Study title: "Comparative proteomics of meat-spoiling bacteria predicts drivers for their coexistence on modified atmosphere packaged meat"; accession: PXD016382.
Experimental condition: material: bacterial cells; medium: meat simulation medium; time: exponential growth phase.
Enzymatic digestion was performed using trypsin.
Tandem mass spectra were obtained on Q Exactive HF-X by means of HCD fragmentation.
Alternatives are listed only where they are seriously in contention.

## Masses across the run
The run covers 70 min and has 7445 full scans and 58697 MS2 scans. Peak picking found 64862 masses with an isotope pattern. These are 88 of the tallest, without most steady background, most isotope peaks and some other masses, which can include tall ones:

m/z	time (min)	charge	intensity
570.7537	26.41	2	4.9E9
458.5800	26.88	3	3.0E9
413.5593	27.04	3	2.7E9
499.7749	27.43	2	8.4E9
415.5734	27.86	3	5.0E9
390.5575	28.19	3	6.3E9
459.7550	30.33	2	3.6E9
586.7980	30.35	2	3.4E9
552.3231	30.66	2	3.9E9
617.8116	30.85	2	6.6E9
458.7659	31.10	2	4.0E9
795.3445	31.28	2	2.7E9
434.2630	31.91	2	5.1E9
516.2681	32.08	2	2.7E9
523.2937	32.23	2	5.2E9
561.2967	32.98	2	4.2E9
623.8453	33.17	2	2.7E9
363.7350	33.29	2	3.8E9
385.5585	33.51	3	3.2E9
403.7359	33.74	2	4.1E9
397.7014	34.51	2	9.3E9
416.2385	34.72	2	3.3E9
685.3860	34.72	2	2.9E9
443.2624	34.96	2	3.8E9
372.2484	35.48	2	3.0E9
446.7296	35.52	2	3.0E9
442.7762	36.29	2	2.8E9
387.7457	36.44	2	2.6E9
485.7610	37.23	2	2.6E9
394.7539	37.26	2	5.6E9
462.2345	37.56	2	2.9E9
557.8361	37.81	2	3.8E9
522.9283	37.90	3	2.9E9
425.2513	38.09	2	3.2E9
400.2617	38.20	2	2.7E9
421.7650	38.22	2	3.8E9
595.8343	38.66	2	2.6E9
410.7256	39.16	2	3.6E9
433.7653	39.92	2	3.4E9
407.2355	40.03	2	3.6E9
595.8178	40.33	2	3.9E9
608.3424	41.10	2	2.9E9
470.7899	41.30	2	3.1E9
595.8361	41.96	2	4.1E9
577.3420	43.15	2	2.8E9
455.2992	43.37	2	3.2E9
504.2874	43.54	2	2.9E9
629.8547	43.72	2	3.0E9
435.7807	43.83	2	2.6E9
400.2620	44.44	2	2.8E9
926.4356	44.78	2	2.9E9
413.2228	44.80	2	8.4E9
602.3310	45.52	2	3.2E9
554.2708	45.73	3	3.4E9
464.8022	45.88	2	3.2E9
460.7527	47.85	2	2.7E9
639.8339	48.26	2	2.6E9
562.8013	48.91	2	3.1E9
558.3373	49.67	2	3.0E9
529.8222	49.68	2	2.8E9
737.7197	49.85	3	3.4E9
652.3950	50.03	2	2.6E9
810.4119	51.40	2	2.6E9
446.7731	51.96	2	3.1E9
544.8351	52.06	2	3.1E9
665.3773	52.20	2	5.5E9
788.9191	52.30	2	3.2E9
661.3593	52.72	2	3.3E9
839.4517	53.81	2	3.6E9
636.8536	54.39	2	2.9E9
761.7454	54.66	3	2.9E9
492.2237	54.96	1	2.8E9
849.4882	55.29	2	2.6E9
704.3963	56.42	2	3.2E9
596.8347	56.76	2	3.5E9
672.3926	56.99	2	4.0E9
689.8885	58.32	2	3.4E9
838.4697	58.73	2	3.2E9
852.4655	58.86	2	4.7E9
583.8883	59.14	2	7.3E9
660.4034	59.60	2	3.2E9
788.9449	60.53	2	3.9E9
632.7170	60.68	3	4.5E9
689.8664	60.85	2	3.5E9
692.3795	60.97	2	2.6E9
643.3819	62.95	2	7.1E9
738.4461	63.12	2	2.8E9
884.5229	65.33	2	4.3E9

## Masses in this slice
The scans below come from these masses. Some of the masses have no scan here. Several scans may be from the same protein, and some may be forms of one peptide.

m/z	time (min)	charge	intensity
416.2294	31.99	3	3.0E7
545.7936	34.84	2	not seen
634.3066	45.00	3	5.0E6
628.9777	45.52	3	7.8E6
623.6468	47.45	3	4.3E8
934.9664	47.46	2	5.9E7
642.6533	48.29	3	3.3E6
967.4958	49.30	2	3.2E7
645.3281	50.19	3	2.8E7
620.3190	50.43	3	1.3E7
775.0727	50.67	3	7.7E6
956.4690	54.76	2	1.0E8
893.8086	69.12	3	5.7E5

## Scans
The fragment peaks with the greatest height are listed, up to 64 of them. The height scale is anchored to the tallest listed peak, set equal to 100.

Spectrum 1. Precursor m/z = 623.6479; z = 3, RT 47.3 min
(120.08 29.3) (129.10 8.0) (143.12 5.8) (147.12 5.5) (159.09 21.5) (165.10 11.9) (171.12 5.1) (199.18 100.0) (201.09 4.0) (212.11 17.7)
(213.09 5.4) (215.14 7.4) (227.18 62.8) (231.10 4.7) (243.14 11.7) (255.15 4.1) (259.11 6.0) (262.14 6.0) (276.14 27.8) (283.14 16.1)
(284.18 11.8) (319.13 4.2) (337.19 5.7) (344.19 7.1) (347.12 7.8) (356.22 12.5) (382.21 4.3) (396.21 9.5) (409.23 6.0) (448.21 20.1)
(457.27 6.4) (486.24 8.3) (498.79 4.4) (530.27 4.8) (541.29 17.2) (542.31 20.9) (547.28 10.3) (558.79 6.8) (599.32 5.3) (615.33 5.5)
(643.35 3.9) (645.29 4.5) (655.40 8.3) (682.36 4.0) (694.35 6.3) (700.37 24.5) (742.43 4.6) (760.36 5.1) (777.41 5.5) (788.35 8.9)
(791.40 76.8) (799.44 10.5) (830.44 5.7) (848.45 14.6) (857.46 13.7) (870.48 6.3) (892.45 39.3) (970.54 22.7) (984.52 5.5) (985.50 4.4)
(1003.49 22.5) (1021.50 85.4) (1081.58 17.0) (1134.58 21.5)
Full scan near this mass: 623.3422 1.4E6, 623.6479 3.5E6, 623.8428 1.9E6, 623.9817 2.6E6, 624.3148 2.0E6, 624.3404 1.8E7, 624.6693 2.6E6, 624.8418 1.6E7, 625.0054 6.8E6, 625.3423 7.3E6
Call: WC[Carbamidomethyl]AAEGLPNAVTLSDHK
Conf.: almost certain
From: Thiol peroxidase (tpx, A0A291KH58)
Interpreted peaks: y1-H2O = 129.10 | y1 = 147.12 | Imm-W = 159.09 | y2 = 284.18 | a2 = 319.13 | b2 = 347.12 | y4 = 486.24 | y10++ = 541.29 | y5 = 599.32 | y6-H2O = 682.36 | y6 = 700.37 | a7 = 760.36 | b7 = 788.35 | y7 = 799.44 | y8 = 870.48 | y9 = 984.52 | y10 = 1081.58
Likely also present: ILETPFVGEDK [z=2] - b2 = 227.18 | y2 = 262.14 | b3 = 356.22 | y4 = 448.21 | b4 = 457.27 | y5 = 547.28 | y6 = 694.35 | y7 = 791.40 | y8 = 892.45 | y9 = 1021.50 | y10 = 1134.58

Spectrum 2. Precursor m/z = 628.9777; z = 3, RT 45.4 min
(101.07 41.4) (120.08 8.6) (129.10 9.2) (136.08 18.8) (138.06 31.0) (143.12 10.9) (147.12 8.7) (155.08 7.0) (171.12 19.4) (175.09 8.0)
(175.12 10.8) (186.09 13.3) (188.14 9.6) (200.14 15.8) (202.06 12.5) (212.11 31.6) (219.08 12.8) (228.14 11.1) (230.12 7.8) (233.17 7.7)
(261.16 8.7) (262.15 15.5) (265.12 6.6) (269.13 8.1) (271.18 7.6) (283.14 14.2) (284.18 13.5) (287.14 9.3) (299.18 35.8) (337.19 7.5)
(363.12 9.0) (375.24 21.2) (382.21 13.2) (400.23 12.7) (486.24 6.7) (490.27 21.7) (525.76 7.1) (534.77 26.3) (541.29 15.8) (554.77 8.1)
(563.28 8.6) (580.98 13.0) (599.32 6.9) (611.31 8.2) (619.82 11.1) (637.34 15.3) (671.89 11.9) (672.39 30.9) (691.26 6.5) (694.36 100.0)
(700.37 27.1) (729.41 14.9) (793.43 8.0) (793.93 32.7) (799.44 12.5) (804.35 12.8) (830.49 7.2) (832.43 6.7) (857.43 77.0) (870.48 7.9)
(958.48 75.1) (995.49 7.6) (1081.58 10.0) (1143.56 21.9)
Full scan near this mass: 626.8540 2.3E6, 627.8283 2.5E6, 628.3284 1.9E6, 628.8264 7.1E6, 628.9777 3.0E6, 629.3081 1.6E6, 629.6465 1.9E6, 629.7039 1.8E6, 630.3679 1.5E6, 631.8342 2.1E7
Call: W[Oxidation]C[Carbamidomethyl]AAEGLPNAVTLSDHK
Conf.: about even
From: Thiol peroxidase (tpx, A0A291KH58), if the peptide is right
Interpreted peaks: y1-H2O = 129.10 | y1 = 147.12 | a1 = 175.09 | y2 = 284.18 | b2 = 363.12 | y7++ = 400.23 | y4 = 486.24 | y10++ = 541.29 | y5 = 599.32 | b6 = 691.26 | y6 = 700.37 | y7 = 799.44 | b7 = 804.35 | y8 = 870.48 | y10 = 1081.58

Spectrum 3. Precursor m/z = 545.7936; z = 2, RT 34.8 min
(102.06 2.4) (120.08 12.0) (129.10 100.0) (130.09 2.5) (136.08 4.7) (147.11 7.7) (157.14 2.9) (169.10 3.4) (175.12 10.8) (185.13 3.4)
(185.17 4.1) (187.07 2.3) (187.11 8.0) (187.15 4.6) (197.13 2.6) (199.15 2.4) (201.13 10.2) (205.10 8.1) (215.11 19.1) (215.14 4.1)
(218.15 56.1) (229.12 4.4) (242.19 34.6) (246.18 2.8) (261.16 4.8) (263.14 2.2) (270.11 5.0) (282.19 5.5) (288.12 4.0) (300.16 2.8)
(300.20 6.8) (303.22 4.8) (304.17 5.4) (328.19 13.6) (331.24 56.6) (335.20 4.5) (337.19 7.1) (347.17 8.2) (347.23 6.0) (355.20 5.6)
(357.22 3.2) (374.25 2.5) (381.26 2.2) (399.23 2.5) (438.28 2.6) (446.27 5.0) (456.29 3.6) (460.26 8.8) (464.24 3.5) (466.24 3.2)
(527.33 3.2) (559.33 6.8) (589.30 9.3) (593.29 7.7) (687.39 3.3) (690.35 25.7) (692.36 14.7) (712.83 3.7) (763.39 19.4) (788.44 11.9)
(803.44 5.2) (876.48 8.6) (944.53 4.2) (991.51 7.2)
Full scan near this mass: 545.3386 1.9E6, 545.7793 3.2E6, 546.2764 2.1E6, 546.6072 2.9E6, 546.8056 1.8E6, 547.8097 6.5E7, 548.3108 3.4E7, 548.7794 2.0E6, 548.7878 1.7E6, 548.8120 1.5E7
Call: VDIAVEETSK
Conf.: almost certain
From: BMP family ABC transporter substrate-binding protein (nupN, A0A1D2KQK5)
Interpreted peaks: Imm-E = 102.06 | y1-H2O = 129.10 | y1-NH3 = 130.09 | y1 = 147.11 | a2 = 187.11 | b2 = 215.11 | a3 = 300.20 | b3 = 328.19 | y3 = 335.20 | b4 = 399.23 | y4 = 464.24 | y5 = 593.29 | y6 = 692.36 | y7 = 763.39 | y8 = 876.48 | y9 = 991.51

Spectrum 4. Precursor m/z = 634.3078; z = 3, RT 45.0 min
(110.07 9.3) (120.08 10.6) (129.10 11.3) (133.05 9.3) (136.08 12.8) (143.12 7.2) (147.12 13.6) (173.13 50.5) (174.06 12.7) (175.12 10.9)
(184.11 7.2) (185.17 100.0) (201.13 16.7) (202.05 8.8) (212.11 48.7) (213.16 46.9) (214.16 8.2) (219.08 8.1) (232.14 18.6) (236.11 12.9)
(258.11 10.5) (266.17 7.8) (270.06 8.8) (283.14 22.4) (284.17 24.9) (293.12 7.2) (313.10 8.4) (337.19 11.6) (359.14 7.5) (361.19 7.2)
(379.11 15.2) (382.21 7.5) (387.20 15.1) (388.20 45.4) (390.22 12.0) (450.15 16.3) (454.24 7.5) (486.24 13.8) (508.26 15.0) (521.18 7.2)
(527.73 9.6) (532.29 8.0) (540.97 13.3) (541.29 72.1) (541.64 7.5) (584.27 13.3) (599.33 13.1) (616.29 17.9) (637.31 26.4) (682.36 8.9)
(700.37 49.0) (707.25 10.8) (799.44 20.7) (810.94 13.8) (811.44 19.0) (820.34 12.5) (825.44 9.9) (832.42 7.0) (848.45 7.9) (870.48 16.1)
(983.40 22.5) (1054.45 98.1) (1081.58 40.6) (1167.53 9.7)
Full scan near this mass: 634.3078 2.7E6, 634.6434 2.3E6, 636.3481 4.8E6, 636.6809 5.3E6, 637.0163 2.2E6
Against scan 1, the neutral mass is about 31.98 Da heavier. Recurring here: scan 1's y2, y4, y5, y6, y7, y8, y10 and y10++. Shifted by that mass: that scan's b2 to 379.11, b7 to 820.34.
Call: W[Dioxidation]C[Carbamidomethyl]AAEGLPNAVTLSDHK
Conf.: highly likely
From: Thiol peroxidase (tpx, A0A291KH58)
Interpreted peaks: Imm-H = 110.07 | y1-H2O = 129.10 | Imm-C(cam) = 133.05 | y1 = 147.12 | internal AEG = 258.11 | y2-H2O = 266.17 | internal PNA = 283.14 | y2 = 284.17 | b2 = 379.11 | internal GLPN = 382.21 | b3 = 450.15 | y4 = 486.24 | y10-H2O++ = 532.29 | y10++ = 541.29 | y5 = 599.33 | y6-H2O = 682.36 | y6 = 700.37 | b6 = 707.25 | y7 = 799.44 | b7 = 820.34 | y8 = 870.48 | y10 = 1081.58

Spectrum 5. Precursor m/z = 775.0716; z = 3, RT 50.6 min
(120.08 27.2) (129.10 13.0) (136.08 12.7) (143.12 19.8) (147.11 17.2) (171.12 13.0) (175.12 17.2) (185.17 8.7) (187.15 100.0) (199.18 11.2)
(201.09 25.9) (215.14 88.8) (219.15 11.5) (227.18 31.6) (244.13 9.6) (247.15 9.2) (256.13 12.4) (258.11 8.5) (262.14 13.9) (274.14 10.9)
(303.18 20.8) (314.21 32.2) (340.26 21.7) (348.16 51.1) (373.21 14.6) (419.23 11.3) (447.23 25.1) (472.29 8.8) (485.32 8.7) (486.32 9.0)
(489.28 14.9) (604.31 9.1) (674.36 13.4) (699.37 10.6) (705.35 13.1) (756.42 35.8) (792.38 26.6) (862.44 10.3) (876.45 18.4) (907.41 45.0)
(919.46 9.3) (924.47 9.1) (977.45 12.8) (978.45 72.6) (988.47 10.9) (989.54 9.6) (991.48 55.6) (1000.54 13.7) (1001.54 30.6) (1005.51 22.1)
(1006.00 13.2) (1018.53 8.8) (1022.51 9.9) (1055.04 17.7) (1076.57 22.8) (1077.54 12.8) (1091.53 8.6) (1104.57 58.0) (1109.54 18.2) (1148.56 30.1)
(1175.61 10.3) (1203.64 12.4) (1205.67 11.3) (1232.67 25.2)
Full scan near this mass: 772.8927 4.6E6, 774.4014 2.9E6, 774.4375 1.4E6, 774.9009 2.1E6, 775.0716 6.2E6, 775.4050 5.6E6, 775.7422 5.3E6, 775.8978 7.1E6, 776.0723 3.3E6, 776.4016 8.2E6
Call: TIVYGLDKDAVGIADSTDNIDK
Conf.: almost certain
From: BMP family ABC transporter substrate-binding protein (nupN, A0A1D2KQK5)
Interpreted peaks: y1-H2O = 129.10 | Imm-Y = 136.08 | internal GL-CO = 143.12 | y1 = 147.11 | internal GL = 171.12 | a2 = 187.15 | b2 = 215.14 | y2-H2O = 244.13 | y2 = 262.14 | b3 = 314.21 | y4 = 489.28 | y6 = 705.35 | y7 = 792.38 | y8 = 907.41 | y9 = 978.45 | y20++ = 1055.04 | b10 = 1076.57 | y10 = 1091.53 | y11 = 1148.56 | b12 = 1232.67
Likely also present: AEFVIDTTGEALER [z=2] - y1 = 175.12 | b2 = 201.09 | b3 = 348.16 | b4 = 447.23 | y6 = 674.36 | y8 = 876.45 | y9 = 991.48 | y10 = 1104.57 | y11 = 1203.64

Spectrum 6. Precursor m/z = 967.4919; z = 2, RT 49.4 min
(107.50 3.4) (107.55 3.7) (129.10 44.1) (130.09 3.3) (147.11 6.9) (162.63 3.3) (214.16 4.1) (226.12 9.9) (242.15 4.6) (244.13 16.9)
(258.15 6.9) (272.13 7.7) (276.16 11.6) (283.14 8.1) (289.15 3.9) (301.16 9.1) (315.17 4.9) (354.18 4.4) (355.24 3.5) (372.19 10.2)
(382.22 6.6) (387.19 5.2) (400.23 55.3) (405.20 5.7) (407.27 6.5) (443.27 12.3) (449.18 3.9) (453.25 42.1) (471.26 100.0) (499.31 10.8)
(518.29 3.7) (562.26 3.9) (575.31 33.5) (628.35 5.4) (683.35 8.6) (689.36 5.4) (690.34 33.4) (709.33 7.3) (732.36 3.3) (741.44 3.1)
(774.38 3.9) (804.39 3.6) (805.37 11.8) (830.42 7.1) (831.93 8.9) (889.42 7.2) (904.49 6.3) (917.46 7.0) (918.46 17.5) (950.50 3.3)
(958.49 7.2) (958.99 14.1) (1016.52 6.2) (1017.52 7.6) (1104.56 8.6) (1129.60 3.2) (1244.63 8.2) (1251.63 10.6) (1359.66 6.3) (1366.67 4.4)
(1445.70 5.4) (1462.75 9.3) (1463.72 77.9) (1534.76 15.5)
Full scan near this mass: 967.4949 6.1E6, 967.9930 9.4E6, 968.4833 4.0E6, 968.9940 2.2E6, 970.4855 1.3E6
Call: VGDKAPDFSVLDN[Deamidated]GLEEK
Conf.: almost certain
From: Thiol peroxidase (tpx, A0A291KH58)
Interpreted peaks: a2 = 129.10 | y1-NH3 = 130.09 | y1 = 147.11 | a3 = 244.13 | y2-H2O = 258.15 | b3 = 272.13 | y2 = 276.16 | internal GDK = 301.16 | internal DKA = 315.17 | internal GDKA = 372.19 | b4-H2O = 382.22 | y3-H2O = 387.19 | b4 = 400.23 | y3 = 405.20 | a5 = 443.27 | b5-H2O = 453.25 | b5 = 471.26 | y4 = 518.29 | y5 = 575.31 | b7 = 683.35 | y6 = 690.34 | y13++ = 732.36 | y7 = 805.37 | b8 = 830.42 | y15++ = 831.93 | y8 = 918.46 | parent-H2O++ = 958.49 | parent-H2O++ isotope = 958.99 | b10 = 1016.52 | y9 = 1017.52 | y10 = 1104.56 | b11 = 1129.60 | b12 = 1244.63 | y11 = 1251.63 | b13 = 1359.66 | y13-H2O = 1445.70 | y13 = 1463.72 | y14 = 1534.76

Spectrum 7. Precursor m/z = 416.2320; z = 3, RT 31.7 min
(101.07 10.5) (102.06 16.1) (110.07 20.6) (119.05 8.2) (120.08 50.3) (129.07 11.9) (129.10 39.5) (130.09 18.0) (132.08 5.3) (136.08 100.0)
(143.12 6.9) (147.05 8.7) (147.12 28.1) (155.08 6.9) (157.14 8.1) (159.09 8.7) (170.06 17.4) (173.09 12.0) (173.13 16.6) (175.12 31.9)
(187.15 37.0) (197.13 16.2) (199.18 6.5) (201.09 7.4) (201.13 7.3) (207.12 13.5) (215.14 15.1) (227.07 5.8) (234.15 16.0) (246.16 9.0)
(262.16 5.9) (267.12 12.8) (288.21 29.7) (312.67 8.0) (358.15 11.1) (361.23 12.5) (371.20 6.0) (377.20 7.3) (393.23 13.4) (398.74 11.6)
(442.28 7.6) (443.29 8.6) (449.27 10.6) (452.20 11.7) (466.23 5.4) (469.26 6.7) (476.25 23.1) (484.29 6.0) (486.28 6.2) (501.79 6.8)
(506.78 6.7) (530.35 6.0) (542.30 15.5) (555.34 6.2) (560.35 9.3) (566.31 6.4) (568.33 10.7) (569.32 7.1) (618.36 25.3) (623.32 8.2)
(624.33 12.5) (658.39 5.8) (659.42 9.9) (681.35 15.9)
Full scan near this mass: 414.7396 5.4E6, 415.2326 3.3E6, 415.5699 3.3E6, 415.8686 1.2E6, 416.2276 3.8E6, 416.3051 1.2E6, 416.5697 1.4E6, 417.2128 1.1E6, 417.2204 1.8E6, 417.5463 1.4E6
Against scan 3, this peptide measures about 156.10 Da heavier. The peaks in common include that scan's y1. Moved by the same mass: scan 3's b3 to 484.29 (b4 here), b4 to 555.34 (b5 here).
Call: RVDIAVEETSK
Conf.: highly likely
From: BMP family ABC transporter substrate-binding protein (nupN, A0A1D2KQK5)
Interpreted peaks: Imm-E = 102.06 | b2-NH3++ = 120.08 | y1-H2O = 129.10 | y1-NH3 = 130.09 | y1 = 147.12 | y2 = 234.15 | b4 = 484.29 | b5 = 555.34

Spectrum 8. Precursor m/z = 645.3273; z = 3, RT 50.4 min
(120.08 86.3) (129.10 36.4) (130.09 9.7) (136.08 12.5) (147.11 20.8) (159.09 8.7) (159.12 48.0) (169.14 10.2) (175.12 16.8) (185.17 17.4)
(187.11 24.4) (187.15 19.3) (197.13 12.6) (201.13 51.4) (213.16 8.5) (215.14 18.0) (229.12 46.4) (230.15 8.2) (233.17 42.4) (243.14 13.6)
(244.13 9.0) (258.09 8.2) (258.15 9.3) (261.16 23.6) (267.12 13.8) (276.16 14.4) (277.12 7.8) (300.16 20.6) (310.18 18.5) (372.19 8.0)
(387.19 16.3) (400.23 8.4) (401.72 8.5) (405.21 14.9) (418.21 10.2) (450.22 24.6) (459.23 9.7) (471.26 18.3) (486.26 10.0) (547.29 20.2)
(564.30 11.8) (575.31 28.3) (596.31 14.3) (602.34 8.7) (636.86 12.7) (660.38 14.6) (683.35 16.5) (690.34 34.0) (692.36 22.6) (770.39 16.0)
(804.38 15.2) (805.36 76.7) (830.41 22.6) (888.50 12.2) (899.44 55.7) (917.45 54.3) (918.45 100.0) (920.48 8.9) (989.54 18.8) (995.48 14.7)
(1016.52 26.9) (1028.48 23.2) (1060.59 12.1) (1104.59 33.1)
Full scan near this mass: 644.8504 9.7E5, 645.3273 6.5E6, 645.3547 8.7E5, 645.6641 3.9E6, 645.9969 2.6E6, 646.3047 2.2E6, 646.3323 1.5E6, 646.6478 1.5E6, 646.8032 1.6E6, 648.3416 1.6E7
The same neutral mass as scan 6, in a different charge state. Recurring here: scan 6's b10, y1, y2, y3, y5, y6, y7 and y8.
Call: VGDKAPDFSVLDN[Deamidated]GLEEK
Conf.: almost certain
From: Thiol peroxidase (tpx, A0A291KH58)
Interpreted peaks: Imm-F = 120.08 | a2 = 129.10 | y1-NH3 = 130.09 | y1 = 147.11 | internal SV-CO = 159.12 | internal VL-CO = 185.17 | internal SV = 187.11 | internal LD-CO = 201.13 | internal VL = 213.16 | internal LE-CO = 215.14 | internal LD = 229.12 | internal LE = 243.14 | a3 = 244.13 | y2-H2O = 258.15 | y2 = 276.16 | internal GLE = 300.16 | internal GDKA = 372.19 | y3-H2O = 387.19 | b4 = 400.23 | y3 = 405.21 | b9-H2O++ = 450.22 | b9++ = 459.23 | b5 = 471.26 | y5 = 575.31 | b7 = 683.35 | y6 = 690.34 | y7 = 805.36 | b8 = 830.41 | b9-H2O = 899.44 | b9 = 917.45 | y8 = 918.45 | b10 = 1016.52

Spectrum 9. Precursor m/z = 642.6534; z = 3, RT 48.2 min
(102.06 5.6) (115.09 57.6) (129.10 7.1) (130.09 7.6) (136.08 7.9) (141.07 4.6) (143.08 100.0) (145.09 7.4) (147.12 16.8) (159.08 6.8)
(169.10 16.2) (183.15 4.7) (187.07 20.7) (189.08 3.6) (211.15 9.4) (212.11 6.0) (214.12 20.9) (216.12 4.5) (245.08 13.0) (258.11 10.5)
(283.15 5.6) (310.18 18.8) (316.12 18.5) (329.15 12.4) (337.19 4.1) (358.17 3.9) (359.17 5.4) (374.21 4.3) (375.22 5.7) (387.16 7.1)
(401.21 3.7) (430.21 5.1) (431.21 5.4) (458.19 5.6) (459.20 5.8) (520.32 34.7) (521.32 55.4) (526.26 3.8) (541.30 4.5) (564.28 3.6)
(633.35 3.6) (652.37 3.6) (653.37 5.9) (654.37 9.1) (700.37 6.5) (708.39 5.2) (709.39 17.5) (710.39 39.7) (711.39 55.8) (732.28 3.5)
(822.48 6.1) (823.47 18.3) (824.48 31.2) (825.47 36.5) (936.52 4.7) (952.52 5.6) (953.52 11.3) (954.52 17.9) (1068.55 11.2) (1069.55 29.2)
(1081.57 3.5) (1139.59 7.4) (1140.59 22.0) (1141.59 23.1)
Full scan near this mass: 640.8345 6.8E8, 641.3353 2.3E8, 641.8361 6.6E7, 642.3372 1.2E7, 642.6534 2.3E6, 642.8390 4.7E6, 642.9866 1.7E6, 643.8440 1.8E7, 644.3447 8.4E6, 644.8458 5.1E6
Call: [Carbamidomethyl]-WC[Carbamidomethyl]AAEGLPNAVTLSDHK
Conf.: less likely
From: Thiol peroxidase (tpx, A0A291KH58), if the peptide is right
Interpreted peaks: Imm-E = 102.06 | y1-H2O = 129.10 | y1-NH3 = 130.09 | y1 = 147.12 | a1 = 216.12 | y10++ = 541.30 | y6 = 700.37 | b6 = 732.28 | y10 = 1081.57

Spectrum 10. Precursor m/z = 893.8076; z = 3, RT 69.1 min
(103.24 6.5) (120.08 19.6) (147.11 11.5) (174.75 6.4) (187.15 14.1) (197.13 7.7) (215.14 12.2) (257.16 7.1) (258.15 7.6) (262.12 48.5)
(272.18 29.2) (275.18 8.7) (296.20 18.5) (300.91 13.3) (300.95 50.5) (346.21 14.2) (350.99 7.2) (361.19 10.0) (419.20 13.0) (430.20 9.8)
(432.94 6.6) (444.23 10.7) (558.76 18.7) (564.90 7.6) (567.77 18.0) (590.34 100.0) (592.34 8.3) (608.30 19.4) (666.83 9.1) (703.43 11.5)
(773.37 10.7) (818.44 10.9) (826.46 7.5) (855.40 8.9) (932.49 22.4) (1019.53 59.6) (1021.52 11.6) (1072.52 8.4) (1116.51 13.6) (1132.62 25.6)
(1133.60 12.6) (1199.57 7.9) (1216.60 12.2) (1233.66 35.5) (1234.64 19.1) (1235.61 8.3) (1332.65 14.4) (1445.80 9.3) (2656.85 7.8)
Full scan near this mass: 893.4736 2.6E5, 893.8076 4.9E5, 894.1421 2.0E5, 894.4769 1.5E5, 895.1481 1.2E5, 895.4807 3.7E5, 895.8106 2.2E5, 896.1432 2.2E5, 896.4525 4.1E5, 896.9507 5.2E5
Call: FNVDGGSLENTVVLTISNDLPFAQK with an M+1 precursor
Conf.: almost certain
From: Thiol peroxidase (tpx, A0A291KH58)
Interpreted peaks: Imm-F = 120.08 | y1 = 147.11 | internal LT-CO = 187.15 | internal LT-H2O = 197.13 | internal LT = 215.14 | y2-H2O = 257.16 | y2-NH3 = 258.15 | b2 = 262.12 | y2 = 275.18 | y3 = 346.21 | b3 = 361.19 | internal ISND = 430.20 | internal PFAQ = 444.23 | y5 = 590.34 | y6 = 703.43 | y7 = 818.44 | y8 = 932.49 | y9 = 1019.53 | b11-H2O = 1116.51 | y10 = 1132.62 | y11 = 1233.66 | b13 = 1332.65 | y13 = 1445.80

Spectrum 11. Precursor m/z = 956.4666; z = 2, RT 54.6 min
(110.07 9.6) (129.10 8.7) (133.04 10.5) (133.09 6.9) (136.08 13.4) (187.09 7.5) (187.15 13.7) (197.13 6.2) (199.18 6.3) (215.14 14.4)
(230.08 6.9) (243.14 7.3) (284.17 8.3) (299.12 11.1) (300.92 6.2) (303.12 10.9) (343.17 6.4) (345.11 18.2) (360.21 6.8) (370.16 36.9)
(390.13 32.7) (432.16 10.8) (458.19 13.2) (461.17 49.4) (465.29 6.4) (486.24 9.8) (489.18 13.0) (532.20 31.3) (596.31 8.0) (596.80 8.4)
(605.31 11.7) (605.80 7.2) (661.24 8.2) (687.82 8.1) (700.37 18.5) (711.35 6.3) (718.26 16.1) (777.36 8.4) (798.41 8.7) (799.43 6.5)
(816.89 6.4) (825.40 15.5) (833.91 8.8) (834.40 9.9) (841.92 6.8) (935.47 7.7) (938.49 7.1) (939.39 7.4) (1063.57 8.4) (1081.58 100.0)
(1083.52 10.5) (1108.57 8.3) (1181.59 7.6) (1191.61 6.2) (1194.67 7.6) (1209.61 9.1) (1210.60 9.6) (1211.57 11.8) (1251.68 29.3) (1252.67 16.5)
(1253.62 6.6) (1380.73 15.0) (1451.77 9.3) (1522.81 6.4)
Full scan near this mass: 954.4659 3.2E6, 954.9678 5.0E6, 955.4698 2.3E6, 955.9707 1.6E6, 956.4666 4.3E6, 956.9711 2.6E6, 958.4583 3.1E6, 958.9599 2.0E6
Compared with scan 1, this peptide measures about 43.00 Da heavier. Shared peaks include scan 1's y2, y4, y6, y7 and y10. Moved by the same mass: that scan's b2 to 390.13.
Call: [Carbamyl]-WC[Carbamidomethyl]AAEGLPNAVTLSDHK
Conf.: highly likely
From: Thiol peroxidase (tpx, A0A291KH58)
Interpreted peaks: Imm-H = 110.07 | y1-H2O = 129.10 | Imm-C(cam) = 133.04 | internal TL-CO = 187.15 | internal TL-H2O = 197.13 | internal TL = 215.14 | y2 = 284.17 | internal C[Carbamidomethyl]AA = 303.12 | b2 = 390.13 | internal C[Carbamidomethyl]AAE = 432.16 | b3 = 461.17 | y4 = 486.24 | b4 = 532.20 | b5 = 661.24 | y6 = 700.37 | b6 = 718.26 | y7 = 799.43 | y16++ = 841.92 | y10-H2O = 1063.57 | y10 = 1081.58 | y11 = 1194.67 | y12 = 1251.68 | y13 = 1380.73 | y14 = 1451.77 | y15 = 1522.81

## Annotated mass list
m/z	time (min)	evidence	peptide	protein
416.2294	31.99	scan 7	RVDIAVEETSK	nupN
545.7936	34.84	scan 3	VDIAVEETSK	nupN
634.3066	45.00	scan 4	W[Dioxidation]C[Carbamidomethyl]AAEGLPNAVTLSDHK	tpx
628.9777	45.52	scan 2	W[Oxidation]C[Carbamidomethyl]AAEGLPNAVTLSDHK (only a guess)	tpx, if the peptide is right
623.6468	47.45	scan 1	WC[Carbamidomethyl]AAEGLPNAVTLSDHK	tpx
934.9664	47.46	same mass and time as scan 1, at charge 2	WC[Carbamidomethyl]AAEGLPNAVTLSDHK	tpx
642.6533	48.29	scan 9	[Carbamidomethyl]-WC[Carbamidomethyl]AAEGLPNAVTLSDHK (only a guess)	tpx, if the peptide is right
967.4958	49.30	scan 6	VGDKAPDFSVLDN[Deamidated]GLEEK	tpx
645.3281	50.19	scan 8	VGDKAPDFSVLDN[Deamidated]GLEEK	tpx
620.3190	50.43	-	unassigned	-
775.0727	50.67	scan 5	TIVYGLDKDAVGIADSTDNIDK	nupN
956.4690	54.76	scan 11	[Carbamyl]-WC[Carbamidomethyl]AAEGLPNAVTLSDHK	tpx
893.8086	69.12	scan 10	FNVDGGSLENTVVLTISNDLPFAQK with an M+1 precursor	tpx

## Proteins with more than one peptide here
- Scans 1, 4, 6, 8, 10 and 11: 3 peptides of Thiol peroxidase (tpx, A0A291KH58). These scans cover residues 21-38, 68-92 and 94-110 of its 166 residues. Scans 2 and 9 may belong here too.
- Scans 3, 5 and 7: 3 peptides of BMP family ABC transporter substrate-binding protein (nupN, A0A1D2KQK5). These scans cover residues 287-297 and 309-330 of its 354 residues.